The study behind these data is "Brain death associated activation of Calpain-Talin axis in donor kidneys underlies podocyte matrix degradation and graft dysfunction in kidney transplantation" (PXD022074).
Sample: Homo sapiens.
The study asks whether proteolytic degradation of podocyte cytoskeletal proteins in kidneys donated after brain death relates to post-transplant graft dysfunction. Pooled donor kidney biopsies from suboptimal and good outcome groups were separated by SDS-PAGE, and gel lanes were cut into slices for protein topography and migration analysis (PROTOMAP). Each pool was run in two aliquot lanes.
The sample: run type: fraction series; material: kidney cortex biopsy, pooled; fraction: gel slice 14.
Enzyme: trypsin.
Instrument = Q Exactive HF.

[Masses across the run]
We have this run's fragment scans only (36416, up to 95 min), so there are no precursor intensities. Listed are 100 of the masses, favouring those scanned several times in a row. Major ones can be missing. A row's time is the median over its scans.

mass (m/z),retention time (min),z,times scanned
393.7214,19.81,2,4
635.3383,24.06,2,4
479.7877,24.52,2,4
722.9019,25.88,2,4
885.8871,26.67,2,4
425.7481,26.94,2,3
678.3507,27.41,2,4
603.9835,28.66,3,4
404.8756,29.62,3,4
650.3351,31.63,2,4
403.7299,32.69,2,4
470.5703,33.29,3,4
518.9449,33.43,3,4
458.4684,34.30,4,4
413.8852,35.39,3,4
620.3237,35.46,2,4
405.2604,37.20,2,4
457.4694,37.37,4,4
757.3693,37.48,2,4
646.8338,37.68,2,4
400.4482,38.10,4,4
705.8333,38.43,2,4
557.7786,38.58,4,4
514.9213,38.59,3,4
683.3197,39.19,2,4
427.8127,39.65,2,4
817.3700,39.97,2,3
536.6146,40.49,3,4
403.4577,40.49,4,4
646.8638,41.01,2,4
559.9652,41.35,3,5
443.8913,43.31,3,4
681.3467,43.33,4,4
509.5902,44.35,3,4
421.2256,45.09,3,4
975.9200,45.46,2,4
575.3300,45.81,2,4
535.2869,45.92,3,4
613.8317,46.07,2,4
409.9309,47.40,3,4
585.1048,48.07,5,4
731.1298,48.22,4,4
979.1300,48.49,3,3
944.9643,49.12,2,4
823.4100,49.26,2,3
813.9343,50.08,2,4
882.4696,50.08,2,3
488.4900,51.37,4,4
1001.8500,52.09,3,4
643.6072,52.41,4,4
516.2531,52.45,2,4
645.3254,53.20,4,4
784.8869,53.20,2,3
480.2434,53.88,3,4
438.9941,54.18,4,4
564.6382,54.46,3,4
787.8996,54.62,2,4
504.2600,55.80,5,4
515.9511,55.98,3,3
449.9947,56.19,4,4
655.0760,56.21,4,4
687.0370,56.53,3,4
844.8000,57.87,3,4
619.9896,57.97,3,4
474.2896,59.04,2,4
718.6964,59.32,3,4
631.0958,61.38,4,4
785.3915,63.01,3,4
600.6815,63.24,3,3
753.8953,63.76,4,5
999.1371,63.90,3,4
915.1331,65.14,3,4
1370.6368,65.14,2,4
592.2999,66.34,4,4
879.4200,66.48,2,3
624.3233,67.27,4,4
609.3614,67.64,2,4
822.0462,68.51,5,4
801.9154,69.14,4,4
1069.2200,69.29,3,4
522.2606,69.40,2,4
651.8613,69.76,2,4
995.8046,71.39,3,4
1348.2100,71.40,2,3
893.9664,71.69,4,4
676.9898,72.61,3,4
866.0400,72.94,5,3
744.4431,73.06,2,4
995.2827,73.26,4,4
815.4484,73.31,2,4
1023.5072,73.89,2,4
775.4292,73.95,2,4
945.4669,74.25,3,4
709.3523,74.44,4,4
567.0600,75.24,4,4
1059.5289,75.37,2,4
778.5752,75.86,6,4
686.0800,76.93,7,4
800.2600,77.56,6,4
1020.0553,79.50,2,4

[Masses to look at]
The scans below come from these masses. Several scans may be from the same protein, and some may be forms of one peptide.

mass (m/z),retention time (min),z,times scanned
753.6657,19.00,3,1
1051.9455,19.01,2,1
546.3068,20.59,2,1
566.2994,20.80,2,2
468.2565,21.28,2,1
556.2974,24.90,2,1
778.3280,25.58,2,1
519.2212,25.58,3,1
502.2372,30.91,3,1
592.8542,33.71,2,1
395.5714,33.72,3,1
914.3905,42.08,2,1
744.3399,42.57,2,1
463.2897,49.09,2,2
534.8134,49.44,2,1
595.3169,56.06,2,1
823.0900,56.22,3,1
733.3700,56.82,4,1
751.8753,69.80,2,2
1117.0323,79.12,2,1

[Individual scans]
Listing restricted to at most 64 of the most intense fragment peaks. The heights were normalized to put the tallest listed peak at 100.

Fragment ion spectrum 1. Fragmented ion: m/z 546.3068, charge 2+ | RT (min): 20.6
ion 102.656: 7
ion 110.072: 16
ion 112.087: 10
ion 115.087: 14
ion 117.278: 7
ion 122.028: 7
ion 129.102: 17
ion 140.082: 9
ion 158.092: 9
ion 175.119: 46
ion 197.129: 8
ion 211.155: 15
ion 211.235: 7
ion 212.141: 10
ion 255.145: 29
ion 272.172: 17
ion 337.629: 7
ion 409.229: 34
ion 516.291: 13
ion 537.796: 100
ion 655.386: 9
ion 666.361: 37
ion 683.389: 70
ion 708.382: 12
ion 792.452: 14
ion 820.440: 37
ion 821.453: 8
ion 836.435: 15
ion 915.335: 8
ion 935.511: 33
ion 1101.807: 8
Candidates:
1. RVQVAEHPR | confident
Annotation:
| m/z | ion |
|---|---|
| 110.072 | immonium H |
| 112.087 | immonium R-NH3 |
| 158.092 | y1-NH3 |
| 175.119 | y1 |
| 255.145 | y2-NH3 |
| 272.172 | y2 |
| 409.229 | y3 |
| 537.796 | parent-NH3^2 |
| 655.386 | a6 |
| 666.361 | b6-NH3 |
| 683.389 | b6 |
| 708.382 | y6 |
| 792.452 | a7 |
| 820.440 | b7 |
| 836.435 | y7 |
| 935.511 | y8 |

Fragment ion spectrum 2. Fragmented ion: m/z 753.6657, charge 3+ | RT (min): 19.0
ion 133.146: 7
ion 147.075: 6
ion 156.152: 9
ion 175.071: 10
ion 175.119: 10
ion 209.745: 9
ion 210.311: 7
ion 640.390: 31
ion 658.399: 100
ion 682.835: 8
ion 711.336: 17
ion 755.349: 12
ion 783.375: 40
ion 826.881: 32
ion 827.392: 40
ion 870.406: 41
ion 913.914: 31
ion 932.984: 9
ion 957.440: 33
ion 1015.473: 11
Candidates:
1. SSGNSSSSGSGSGSTSAGSSSPGARR | fairly confident
Annotation:
| m/z | ion |
|---|---|
| 147.075 | a2 |
| 175.071 | b2 |
| 175.119 | y1 |
| 682.835 | y15^2 |
| 711.336 | y16^2 |
| 783.375 | y18^2 |
| 826.881 | y19^2 |
| 870.406 | y20^2 |
| 913.914 | y21^2 |
| 957.440 | y22^2 |
| 1015.473 | y11-NH3 |

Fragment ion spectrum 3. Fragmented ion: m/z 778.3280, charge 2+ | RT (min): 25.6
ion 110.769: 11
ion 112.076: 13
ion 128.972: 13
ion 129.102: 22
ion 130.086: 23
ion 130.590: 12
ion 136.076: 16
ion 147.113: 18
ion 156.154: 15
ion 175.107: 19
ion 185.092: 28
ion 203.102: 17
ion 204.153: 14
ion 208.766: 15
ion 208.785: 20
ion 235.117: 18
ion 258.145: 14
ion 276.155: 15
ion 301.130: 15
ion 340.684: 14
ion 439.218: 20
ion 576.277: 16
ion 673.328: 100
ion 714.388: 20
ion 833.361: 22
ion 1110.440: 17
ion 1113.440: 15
Candidates:
1. TTENNYC[Carbamidomethyl]PHYEK | confident
Annotation:
| m/z | ion |
|---|---|
| 129.102 | y1-H2O |
| 130.086 | y1-NH3 |
| 136.076 | immonium Y |
| 147.113 | y1 |
| 175.107 | a2 |
| 185.092 | b2-H2O |
| 203.102 | b2 |
| 235.117 | internal-PH |
| 258.145 | y2-H2O |
| 276.155 | y2 |
| 301.130 | internal-HY |
| 439.218 | y3 |
| 576.277 | y4 |
| 673.328 | y5 |
| 833.361 | y6 |

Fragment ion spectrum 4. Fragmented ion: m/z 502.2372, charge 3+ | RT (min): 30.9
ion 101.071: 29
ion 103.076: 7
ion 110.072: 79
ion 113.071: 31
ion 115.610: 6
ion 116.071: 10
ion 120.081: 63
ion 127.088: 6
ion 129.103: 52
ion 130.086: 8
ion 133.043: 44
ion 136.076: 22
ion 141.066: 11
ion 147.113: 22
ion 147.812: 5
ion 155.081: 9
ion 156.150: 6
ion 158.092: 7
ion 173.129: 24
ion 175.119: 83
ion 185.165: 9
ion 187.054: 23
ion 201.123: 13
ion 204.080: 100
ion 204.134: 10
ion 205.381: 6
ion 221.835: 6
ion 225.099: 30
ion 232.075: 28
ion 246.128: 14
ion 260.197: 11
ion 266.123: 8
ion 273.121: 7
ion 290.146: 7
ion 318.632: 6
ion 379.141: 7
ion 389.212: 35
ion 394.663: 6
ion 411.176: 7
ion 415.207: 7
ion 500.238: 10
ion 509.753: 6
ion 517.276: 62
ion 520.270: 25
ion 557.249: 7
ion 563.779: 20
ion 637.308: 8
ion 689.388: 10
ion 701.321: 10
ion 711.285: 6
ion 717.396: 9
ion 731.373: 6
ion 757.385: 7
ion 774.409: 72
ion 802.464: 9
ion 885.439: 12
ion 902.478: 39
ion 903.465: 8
Candidates:
1. C[Carbamidomethyl]AFSHQGSIQVDR | confident
Annotation:
| m/z | ion |
|---|---|
| 101.071 | immonium Q |
| 110.072 | immonium H |
| 120.081 | immonium F |
| 133.043 | a1 |
| 158.092 | y1-NH3 |
| 173.129 | internal-SI-CO |
| 175.119 | y1 |
| 201.123 | internal-SI |
| 204.080 | a2 |
| 225.099 | internal-SH |
| 232.075 | b2 |
| 266.123 | internal-HQ |
| 273.121 | y2-NH3 |
| 290.146 | y2 |
| 379.141 | b3 |
| 389.212 | y3 |
| 394.663 | b7^2 |
| 500.238 | y4-NH3 |
| 517.276 | y4 |
| 520.270 | y9^2 |
| 563.779 | y10^2 |
| 637.308 | y11^2 |
| 717.396 | y6 |
| 757.385 | y7-NH3 |
| 774.409 | y7 |
| 885.439 | y8-NH3 |
| 902.478 | y8 |

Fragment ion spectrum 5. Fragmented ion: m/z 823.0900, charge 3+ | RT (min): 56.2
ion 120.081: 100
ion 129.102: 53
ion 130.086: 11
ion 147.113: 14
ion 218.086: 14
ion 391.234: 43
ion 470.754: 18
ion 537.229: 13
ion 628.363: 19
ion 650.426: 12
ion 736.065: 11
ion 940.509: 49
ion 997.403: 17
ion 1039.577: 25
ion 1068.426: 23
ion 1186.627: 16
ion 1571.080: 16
Candidates:
1. ATDVKLPSGAVFVIANSC[Carbamidomethyl]VEM[Oxidation]NK with an M+1 precursor | fairly confident
Annotation:
| m/z | ion |
|---|---|
| 120.081 | immonium F |
| 129.102 | y1-H2O |
| 130.086 | y1-NH3 |
| 147.113 | y1 |
| 470.754 | b10^2 |
| 537.229 | y4 |
| 628.363 | b6 |
| 940.509 | b10 |
| 997.403 | y8 |
| 1039.577 | b11 |
| 1068.426 | y9 |
| 1186.627 | b12 |

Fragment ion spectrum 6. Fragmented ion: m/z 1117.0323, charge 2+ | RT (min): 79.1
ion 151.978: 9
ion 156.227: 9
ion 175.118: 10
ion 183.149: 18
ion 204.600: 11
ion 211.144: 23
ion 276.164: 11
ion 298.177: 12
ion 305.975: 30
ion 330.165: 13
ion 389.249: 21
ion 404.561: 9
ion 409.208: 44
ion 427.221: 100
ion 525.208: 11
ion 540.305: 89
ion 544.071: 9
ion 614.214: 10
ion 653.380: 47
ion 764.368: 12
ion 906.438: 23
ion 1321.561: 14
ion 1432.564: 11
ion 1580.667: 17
Candidates:
1. [Delta:H(2)C(2)]-LASEILMQNWDAAMEDLTR | fairly confident
Annotation:
| m/z | ion |
|---|---|
| 175.118 | y1 |
| 183.149 | a2 |
| 211.144 | b2 |
| 276.164 | y2 |
| 298.177 | b3 |
| 330.165 | internal-SEI |
| 389.249 | y3 |
| 409.208 | b4-H2O |
| 427.221 | b4 |
| 540.305 | b5 |
| 653.380 | b6 |
| 764.368 | y6 |
| 906.438 | y8 |
| 1321.561 | y11 |
| 1580.667 | y13 |

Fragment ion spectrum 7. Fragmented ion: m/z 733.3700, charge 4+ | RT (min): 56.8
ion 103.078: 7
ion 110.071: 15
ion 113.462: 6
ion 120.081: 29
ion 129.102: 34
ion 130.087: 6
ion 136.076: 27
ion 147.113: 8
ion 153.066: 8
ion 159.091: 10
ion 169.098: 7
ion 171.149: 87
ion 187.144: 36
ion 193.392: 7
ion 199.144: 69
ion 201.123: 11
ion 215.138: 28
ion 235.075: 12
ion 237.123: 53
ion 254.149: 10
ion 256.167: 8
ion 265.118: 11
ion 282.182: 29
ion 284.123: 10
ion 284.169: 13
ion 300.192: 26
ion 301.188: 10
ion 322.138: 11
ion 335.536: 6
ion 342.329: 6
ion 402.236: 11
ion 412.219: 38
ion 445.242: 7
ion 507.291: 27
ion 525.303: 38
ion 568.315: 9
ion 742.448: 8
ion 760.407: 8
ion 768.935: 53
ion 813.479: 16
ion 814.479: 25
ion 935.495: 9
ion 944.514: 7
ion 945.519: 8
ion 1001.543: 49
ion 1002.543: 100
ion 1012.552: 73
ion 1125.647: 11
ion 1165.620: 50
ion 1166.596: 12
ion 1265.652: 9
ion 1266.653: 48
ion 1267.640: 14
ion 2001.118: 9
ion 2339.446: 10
Candidates:
1. LTGAGWGGC[Carbamidomethyl]TVSM[Oxidation]VPADKLPSFLANVHK with an M+1 precursor | fairly confident
Annotation:
| m/z | ion |
|---|---|
| 110.071 | immonium H |
| 120.081 | immonium F |
| 129.102 | y1-H2O |
| 130.087 | y1-NH3 |
| 147.113 | y1 |
| 159.091 | immonium W |
| 187.144 | a2 |
| 215.138 | b2 |
| 254.149 | b3-H2O |
| 284.123 | internal-PAD |
| 284.169 | y2 |
| 412.219 | internal-PADK |
| 445.242 | internal-LPSF |
| 525.303 | internal-PADKL |
| 568.315 | y5 |
| 760.407 | y14-NH3^2 |
| 768.935 | y14^2 |
| 935.495 | y17^2 |
| 1012.552 | y9 |
| 1125.647 | y10 |
| 1265.652 | y23^2 |

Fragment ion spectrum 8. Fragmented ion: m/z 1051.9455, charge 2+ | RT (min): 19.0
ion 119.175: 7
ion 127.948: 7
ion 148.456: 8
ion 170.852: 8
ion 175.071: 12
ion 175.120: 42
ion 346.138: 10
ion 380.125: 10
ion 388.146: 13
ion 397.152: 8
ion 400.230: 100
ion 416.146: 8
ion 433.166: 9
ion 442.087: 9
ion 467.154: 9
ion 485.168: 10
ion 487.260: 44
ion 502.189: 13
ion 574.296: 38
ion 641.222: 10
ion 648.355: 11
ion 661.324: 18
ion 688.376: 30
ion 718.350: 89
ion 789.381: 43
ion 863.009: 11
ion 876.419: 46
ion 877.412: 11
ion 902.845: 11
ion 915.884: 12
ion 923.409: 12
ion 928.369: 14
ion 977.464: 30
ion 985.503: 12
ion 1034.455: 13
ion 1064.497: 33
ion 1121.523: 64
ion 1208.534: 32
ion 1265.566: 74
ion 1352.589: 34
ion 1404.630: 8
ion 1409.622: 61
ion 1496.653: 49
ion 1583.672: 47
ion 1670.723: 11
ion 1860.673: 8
Candidates:
1. SSGNSSSSGSGSGSTSAGSSSPGAR | confident
Annotation:
| m/z | ion |
|---|---|
| 175.071 | b2 |
| 175.120 | y1 |
| 346.138 | b4 |
| 400.230 | y4 |
| 416.146 | b5-NH3 |
| 433.166 | b5 |
| 487.260 | y5 |
| 502.189 | b6-H2O |
| 574.296 | y6 |
| 661.324 | y7 |
| 718.350 | y8 |
| 789.381 | y9 |
| 876.419 | y10 |
| 977.464 | y11 |
| 1064.497 | y12 |
| 1121.523 | y13 |
| 1208.534 | y14 |
| 1265.566 | y15 |
| 1352.589 | y16 |
| 1409.622 | y17 |
| 1496.653 | y18 |
| 1583.672 | y19 |
| 1670.723 | y20 |

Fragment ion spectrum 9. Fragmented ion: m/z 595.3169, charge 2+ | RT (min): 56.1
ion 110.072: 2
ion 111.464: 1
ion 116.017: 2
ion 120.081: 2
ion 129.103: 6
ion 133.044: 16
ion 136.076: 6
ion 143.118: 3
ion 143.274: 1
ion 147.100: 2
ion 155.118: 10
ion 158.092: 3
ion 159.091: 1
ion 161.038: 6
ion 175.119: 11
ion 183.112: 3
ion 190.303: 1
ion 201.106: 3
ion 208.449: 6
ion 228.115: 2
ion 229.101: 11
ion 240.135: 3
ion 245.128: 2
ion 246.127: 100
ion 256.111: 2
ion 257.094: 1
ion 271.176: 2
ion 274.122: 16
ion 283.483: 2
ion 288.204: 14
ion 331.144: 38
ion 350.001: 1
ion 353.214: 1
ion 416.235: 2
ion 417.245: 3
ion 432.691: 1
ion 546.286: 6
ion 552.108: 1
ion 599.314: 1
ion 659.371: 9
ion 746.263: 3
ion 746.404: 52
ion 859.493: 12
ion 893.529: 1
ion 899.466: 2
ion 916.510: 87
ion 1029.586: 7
Candidates:
1. C[Carbamidomethyl]LGISLEELR | confident
Annotation:
| m/z | ion |
|---|---|
| 133.044 | a1 |
| 158.092 | y1-NH3 |
| 175.119 | y1 |
| 246.127 | a2 |
| 256.111 | b2-H2O |
| 271.176 | y2-NH3 |
| 274.122 | b2 |
| 288.204 | y2 |
| 331.144 | b3 |
| 417.245 | y3 |
| 546.286 | y4 |
| 659.371 | y5 |
| 746.404 | y6 |
| 859.493 | y7 |
| 916.510 | y8 |
| 1029.586 | y9 |

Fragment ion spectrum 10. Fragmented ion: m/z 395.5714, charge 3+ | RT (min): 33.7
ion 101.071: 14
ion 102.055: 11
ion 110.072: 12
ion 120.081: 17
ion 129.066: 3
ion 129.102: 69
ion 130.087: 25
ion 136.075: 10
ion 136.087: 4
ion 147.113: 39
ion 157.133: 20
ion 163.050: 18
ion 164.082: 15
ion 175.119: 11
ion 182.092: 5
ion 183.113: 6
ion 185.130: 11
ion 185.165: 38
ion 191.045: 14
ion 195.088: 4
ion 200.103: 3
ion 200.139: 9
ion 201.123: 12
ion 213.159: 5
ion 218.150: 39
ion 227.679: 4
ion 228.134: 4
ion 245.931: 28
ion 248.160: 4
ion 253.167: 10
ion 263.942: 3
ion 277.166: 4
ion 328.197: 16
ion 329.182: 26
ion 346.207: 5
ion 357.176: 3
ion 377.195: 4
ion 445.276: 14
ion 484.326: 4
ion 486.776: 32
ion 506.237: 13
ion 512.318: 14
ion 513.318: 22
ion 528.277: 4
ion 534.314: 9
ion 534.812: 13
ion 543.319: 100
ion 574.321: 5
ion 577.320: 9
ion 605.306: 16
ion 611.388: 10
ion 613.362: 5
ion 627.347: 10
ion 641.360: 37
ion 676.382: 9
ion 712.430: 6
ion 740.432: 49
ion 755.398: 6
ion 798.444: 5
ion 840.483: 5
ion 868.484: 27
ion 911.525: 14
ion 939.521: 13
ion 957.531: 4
Candidates:
1. VLRLEEVQAK | confident
Annotation:
| m/z | ion |
|---|---|
| 101.071 | immonium Q |
| 102.055 | immonium E |
| 129.102 | y1-H2O |
| 130.087 | y1-NH3 |
| 147.113 | y1 |
| 185.165 | a2 |
| 200.103 | internal-QA |
| 200.139 | y2-H2O |
| 201.123 | y2-NH3 |
| 213.159 | b2 |
| 218.150 | y2 |
| 228.134 | internal-VQ |
| 328.197 | y3-H2O |
| 329.182 | y3-NH3 |
| 346.207 | y3 |
| 357.176 | internal-EVQ |
| 445.276 | y4 |
| 486.776 | y8^2 |
| 512.318 | internal-LRLE |
| 528.277 | internal-RLEE |
| 534.314 | y9-H2O^2 |
| 543.319 | y9^2 |
| 574.321 | y5 |
| 611.388 | b5 |
| 712.430 | a6 |
| 740.432 | b6 |

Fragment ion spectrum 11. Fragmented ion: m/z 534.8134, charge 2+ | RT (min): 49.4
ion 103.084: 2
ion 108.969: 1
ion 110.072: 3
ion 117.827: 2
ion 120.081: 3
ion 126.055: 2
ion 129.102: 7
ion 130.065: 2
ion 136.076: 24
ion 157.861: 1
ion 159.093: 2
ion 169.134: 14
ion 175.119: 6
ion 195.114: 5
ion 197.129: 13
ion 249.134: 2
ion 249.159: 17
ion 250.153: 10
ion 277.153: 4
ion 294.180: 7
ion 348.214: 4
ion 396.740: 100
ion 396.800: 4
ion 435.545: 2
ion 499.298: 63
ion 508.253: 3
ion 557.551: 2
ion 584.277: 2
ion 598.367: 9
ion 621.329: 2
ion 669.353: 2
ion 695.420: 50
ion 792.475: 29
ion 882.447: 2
Candidates:
1. LYPPVPGIGR | confident
Annotation:
| m/z | ion |
|---|---|
| 136.076 | immonium Y |
| 169.134 | internal-PV-CO |
| 175.119 | y1 |
| 195.114 | internal-PP |
| 197.129 | internal-PV |
| 249.159 | a2 |
| 250.153 | y5^2 |
| 277.153 | b2 |
| 294.180 | internal-PPV |
| 348.214 | y7^2 |
| 396.740 | y8^2 |
| 499.298 | y5 |
| 598.367 | y6 |
| 695.420 | y7 |
| 792.475 | y8 |

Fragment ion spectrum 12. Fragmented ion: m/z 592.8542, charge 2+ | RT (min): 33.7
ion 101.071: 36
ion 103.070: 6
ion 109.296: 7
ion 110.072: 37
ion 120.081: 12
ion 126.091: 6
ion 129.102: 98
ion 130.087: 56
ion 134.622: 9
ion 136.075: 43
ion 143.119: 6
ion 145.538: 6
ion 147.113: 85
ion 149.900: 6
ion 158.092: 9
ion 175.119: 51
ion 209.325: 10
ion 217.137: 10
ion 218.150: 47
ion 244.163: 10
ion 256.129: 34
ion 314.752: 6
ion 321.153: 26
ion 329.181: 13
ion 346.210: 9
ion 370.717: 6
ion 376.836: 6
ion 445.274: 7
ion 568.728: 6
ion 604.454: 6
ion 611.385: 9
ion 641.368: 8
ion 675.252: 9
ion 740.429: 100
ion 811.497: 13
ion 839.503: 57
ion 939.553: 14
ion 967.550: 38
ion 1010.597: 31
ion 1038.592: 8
Same neutral mass as scan 10, at another charge and at about the same time. Recurring here: that scan's b5, b6, y1, y2, y3 and y4.
Candidates:
1. VLRLEEVQAK | confident
Annotation:
| m/z | ion |
|---|---|
| 101.071 | immonium Q |
| 129.102 | y1-H2O |
| 130.087 | y1-NH3 |
| 147.113 | y1 |
| 218.150 | y2 |
| 329.181 | y3-NH3 |
| 346.210 | y3 |
| 370.717 | b6^2 |
| 445.274 | y4 |
| 611.385 | b5 |
| 740.429 | b6 |
| 811.497 | a7 |
| 839.503 | b7 |
| 967.550 | b8 |
| 1010.597 | a9 |
| 1038.592 | b9 |

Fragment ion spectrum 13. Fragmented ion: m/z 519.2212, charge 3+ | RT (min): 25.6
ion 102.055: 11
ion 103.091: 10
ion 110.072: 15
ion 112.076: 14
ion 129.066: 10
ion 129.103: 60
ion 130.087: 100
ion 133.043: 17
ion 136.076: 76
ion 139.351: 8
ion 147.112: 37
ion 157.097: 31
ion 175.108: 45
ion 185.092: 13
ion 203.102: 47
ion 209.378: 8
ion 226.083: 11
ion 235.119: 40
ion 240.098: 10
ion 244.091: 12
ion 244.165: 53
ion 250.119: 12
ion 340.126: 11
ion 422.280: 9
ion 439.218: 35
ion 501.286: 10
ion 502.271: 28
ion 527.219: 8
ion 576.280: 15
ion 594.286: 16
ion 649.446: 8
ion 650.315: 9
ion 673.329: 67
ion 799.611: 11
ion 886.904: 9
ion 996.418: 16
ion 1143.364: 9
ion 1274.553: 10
Same neutral mass as scan 3, at another charge and at about the same time. Shared peaks include scan 3's b2, y1, y3, y4 and y5.
Candidates:
1. TTENNYC[Carbamidomethyl]PHYEK | confident
Annotation:
| m/z | ion |
|---|---|
| 102.055 | immonium E |
| 110.072 | immonium H |
| 129.103 | y1-H2O |
| 130.087 | y1-NH3 |
| 133.043 | immonium C(cam) |
| 136.076 | immonium Y |
| 147.112 | y1 |
| 175.108 | a2 |
| 185.092 | b2-H2O |
| 203.102 | b2 |
| 226.083 | internal-EN-H2O |
| 235.119 | internal-PH |
| 244.091 | internal-EN |
| 439.218 | y3 |
| 576.280 | y4 |
| 673.329 | y5 |
| 996.418 | y7 |

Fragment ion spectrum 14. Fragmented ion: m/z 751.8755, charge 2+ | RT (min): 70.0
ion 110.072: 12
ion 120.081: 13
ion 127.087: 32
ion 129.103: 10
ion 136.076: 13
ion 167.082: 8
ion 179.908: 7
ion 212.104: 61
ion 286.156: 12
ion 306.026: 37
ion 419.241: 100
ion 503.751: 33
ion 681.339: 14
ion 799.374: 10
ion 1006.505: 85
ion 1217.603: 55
Candidates:
1. VWPNPEVFDPFR | fairly confident
Annotation:
| m/z | ion |
|---|---|
| 120.081 | immonium F |
| 212.104 | internal-PN |
| 286.156 | b2 |
| 419.241 | y3 |
| 503.751 | y8^2 |
| 681.339 | y5 |
| 1006.505 | y8 |
| 1217.603 | y10 |

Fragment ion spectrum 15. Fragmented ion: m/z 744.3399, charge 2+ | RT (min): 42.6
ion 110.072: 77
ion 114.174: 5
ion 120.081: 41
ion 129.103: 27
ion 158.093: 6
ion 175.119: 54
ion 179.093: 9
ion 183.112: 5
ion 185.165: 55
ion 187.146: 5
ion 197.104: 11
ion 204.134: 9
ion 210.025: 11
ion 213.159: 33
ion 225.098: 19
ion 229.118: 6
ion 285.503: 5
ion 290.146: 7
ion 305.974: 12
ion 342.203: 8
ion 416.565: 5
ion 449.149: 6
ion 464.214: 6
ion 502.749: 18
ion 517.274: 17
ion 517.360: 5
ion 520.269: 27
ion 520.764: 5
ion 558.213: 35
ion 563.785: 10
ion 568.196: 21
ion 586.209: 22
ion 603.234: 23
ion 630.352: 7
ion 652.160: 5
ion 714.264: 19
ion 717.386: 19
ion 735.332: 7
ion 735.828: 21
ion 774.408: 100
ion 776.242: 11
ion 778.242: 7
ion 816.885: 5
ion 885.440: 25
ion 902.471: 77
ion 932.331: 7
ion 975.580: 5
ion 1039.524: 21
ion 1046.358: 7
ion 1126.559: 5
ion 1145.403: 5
Against scan 4, this peptide measures about 17.02 Da lighter. Recurring here: that scan's y1, y2, y4, y6, y7, y8, y9^2 and y10^2.
Candidates:
1. C[Pyro-carbamidomethyl]AFSHQGSIQVDR | leaning
Annotation:
| m/z | ion |
|---|---|
| 110.072 | immonium H |
| 120.081 | immonium F |
| 158.093 | y1-NH3 |
| 175.119 | y1 |
| 197.104 | internal-SH-CO |
| 225.098 | internal-SH |
| 290.146 | y2 |
| 449.149 | b4 |
| 517.274 | y4 |
| 520.269 | y9^2 |
| 558.213 | a5 |
| 563.785 | y10^2 |
| 568.196 | b5-H2O |
| 586.209 | b5 |
| 630.352 | y5 |
| 714.264 | b6 |
| 717.386 | y6 |
| 735.332 | parent-H2O^2 |
| 735.828 | parent-NH3^2 |
| 774.408 | y7 |
| 885.440 | y8-NH3 |
| 902.471 | y8 |
| 1039.524 | y9 |
| 1126.559 | y10 |

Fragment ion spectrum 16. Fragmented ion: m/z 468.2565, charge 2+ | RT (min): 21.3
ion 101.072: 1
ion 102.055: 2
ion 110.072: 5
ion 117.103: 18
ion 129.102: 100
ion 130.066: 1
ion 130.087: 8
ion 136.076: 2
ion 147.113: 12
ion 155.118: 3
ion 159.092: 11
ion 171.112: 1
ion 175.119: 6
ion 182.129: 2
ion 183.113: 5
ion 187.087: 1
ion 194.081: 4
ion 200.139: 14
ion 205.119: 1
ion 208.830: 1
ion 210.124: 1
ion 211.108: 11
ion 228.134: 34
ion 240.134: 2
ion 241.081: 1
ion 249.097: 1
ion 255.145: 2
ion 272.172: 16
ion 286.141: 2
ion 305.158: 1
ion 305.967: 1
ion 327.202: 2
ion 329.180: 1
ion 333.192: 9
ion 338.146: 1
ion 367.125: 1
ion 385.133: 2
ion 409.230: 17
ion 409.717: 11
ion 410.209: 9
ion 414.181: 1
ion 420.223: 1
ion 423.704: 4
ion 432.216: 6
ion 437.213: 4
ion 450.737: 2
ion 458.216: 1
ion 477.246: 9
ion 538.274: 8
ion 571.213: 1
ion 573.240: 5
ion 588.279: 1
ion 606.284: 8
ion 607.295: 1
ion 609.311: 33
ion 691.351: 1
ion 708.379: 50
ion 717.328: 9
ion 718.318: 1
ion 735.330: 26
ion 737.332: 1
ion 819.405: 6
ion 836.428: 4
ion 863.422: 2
Relative to scan 1, this peptide measures about 156.10 Da lighter. Shared peaks include scan 1's y1, y2, y3 and y6.
Candidates:
1. VQVAEHPR | confident
Annotation:
| m/z | ion |
|---|---|
| 101.072 | immonium Q |
| 102.055 | immonium E |
| 110.072 | immonium H |
| 171.112 | internal-VA |
| 175.119 | y1 |
| 200.139 | a2 |
| 210.124 | b2-H2O |
| 211.108 | b2-NH3 |
| 228.134 | b2 |
| 255.145 | y2-NH3 |
| 272.172 | y2 |
| 305.158 | y5^2 |
| 327.202 | b3 |
| 338.146 | internal-AEH |
| 409.230 | y3 |
| 409.717 | y7-H2O^2 |
| 410.209 | y7-NH3^2 |
| 437.213 | internal-VAEH |
| 538.274 | y4 |
| 609.311 | y5 |
| 691.351 | y6-NH3 |
| 708.379 | y6 |
| 819.405 | y7-NH3 |

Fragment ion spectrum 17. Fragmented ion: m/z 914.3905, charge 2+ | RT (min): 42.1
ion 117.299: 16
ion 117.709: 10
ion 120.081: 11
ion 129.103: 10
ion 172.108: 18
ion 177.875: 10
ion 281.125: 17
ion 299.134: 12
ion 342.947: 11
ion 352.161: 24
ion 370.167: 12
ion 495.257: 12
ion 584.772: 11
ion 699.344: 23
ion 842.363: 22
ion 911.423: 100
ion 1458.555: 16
Candidates:
1. SGPGASGGSSGDPDGFFNSK | fairly confident
Annotation:
| m/z | ion |
|---|---|
| 120.081 | immonium F |
| 129.103 | y1-H2O |
| 281.125 | b4-H2O |
| 299.134 | b4 |
| 352.161 | b5-H2O |
| 370.167 | b5 |
| 495.257 | y4 |
| 699.344 | y6 |
| 842.363 | y18^2 |
| 911.423 | y8 |

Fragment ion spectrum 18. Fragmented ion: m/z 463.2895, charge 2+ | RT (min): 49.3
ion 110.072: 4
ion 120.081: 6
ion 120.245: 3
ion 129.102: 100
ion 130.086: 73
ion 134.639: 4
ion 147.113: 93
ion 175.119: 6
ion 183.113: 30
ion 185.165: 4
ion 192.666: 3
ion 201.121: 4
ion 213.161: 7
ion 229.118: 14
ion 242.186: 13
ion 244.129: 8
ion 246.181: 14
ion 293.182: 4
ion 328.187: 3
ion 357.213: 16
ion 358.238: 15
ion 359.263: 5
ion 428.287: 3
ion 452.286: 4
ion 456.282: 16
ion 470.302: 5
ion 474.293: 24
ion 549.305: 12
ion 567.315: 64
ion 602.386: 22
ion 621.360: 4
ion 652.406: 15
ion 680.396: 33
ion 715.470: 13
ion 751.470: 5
Candidates:
1. [Gln->pyro-Glu]-QVLKDLVK | confident
Annotation:
| m/z | ion |
|---|---|
| 129.102 | y1-H2O |
| 130.086 | y1-NH3 |
| 147.113 | y1 |
| 183.113 | a2 |
| 185.165 | internal-VL-CO |
| 201.121 | internal-DL-CO |
| 213.161 | internal-VL |
| 229.118 | internal-DL |
| 242.186 | internal-LK |
| 244.129 | internal-KD |
| 246.181 | y2 |
| 293.182 | y5-NH3^2 |
| 328.187 | internal-DLV |
| 357.213 | internal-LKD |
| 358.238 | y6^2 |
| 359.263 | y3 |
| 452.286 | b4 |
| 456.282 | y4-H2O |
| 474.293 | y4 |
| 549.305 | b5-H2O |
| 567.315 | b5 |
| 602.386 | y5 |
| 652.406 | a6 |
| 680.396 | b6 |
| 715.470 | y6 |

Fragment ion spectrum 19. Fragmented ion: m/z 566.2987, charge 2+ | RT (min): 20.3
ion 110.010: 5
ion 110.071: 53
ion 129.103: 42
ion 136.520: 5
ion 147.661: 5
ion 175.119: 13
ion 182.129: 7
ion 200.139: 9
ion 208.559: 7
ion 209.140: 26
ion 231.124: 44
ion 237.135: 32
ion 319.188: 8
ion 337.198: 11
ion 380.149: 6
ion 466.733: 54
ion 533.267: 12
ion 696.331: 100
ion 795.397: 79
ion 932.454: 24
Candidates:
1. AKHVYSEAAR | confident
Annotation:
| m/z | ion |
|---|---|
| 110.071 | immonium H |
| 175.119 | y1 |
| 182.129 | b2-H2O |
| 200.139 | b2 |
| 209.140 | internal-HV-CO |
| 237.135 | internal-HV |
| 319.188 | b3-H2O |
| 337.198 | b3 |
| 466.733 | y8^2 |
| 533.267 | y5 |
| 696.331 | y6 |
| 795.397 | y7 |
| 932.454 | y8 |

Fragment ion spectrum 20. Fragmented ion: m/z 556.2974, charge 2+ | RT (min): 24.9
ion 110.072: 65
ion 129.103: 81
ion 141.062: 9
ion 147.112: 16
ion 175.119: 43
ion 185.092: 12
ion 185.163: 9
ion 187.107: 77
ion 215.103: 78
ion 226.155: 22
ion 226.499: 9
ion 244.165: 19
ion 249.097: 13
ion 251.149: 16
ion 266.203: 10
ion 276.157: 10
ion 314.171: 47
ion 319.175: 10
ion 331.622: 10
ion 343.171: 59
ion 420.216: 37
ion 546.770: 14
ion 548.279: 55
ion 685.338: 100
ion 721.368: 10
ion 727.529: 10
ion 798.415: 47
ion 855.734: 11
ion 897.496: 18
Candidates:
1. DVVLHQTSGR | confident
Annotation:
| m/z | ion |
|---|---|
| 110.072 | immonium H |
| 175.119 | y1 |
| 187.107 | a2 |
| 215.103 | b2 |
| 251.149 | internal-LH |
| 314.171 | b3 |
| 319.175 | y3 |
| 343.171 | y6^2 |
| 420.216 | y4 |
| 548.279 | y5 |
| 685.338 | y6 |
| 798.415 | y7 |
| 897.496 | y8 |

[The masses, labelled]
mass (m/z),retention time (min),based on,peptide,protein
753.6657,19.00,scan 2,SSGNSSSSGSGSGSTSAGSSSPGARR,ASPH
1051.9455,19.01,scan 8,SSGNSSSSGSGSGSTSAGSSSPGAR,ASPH
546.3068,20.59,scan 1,RVQVAEHPR,GALK2
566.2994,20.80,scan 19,AKHVYSEAAR,GALK2
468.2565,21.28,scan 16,VQVAEHPR,GALK2
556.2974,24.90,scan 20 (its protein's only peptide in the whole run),DVVLHQTSGR,ITFG2 (rests on one peptide)
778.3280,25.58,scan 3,TTENNYC[Carbamidomethyl]PHYEK,EFNB1
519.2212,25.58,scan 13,TTENNYC[Carbamidomethyl]PHYEK,EFNB1
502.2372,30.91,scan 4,C[Carbamidomethyl]AFSHQGSIQVDR,CYP4A11
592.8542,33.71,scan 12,VLRLEEVQAK,GALK2
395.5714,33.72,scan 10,VLRLEEVQAK,GALK2
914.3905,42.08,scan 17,SGPGASGGSSGDPDGFFNSK,EFNB1
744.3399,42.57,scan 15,C[Pyro-carbamidomethyl]AFSHQGSIQVDR (uncertain),"CYP4A11, if the peptide is right"
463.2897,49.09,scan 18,[Gln->pyro-Glu]-QVLKDLVK,EIF3E
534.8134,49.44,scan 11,LYPPVPGIGR,CYP4A11 (or a close relative)
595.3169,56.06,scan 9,C[Carbamidomethyl]LGISLEELR,GALK2
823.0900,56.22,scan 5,ATDVKLPSGAVFVIANSC[Carbamidomethyl]VEM[Oxidation]NK with an M+1 precursor,GALK2
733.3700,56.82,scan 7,LTGAGWGGC[Carbamidomethyl]TVSM[Oxidation]VPADKLPSFLANVHK with an M+1 precursor,GALK2
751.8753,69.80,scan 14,VWPNPEVFDPFR,CYP4A11
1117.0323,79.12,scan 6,[Delta:H(2)C(2)]-LASEILMQNWDAAMEDLTR,EIF3E

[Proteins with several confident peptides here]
- Scans 1, 5, 7, 9, 10, 12, 16 and 19: 7 peptides of N-acetylgalactosamine kinase (GALK2, Q01415). These scans cover residues 10-18, 212-234, 265-274, 303-312, 332-341 and 399-426 of its 458 residues.
- Scans 2 and 8: 2 peptides of Aspartyl/asparaginyl beta-hydroxylase (ASPH, Q12797). These scans cover residues 9-34 of its 758 residues.
- Scans 3, 13 and 17: 2 peptides of Ephrin-B1 (EFNB1, P98172). These scans cover residues 218-237 and 308-319 of its 346 residues.
- Scans 4, 11 and 14: 3 peptides of Cytochrome P450 4A11 (CYP4A11, Q02928). These scans cover residues 200-212, 382-391 and 424-435 of its 519 residues. 1 of the peptides could also come from a close relative. Scan 15 may belong here too.
- Scans 6 and 18: 2 peptides of Eukaryotic translation initiation factor 3 subunit E (EIF3E, P60228). These scans cover residues 173-191 and 272-279 of its 445 residues.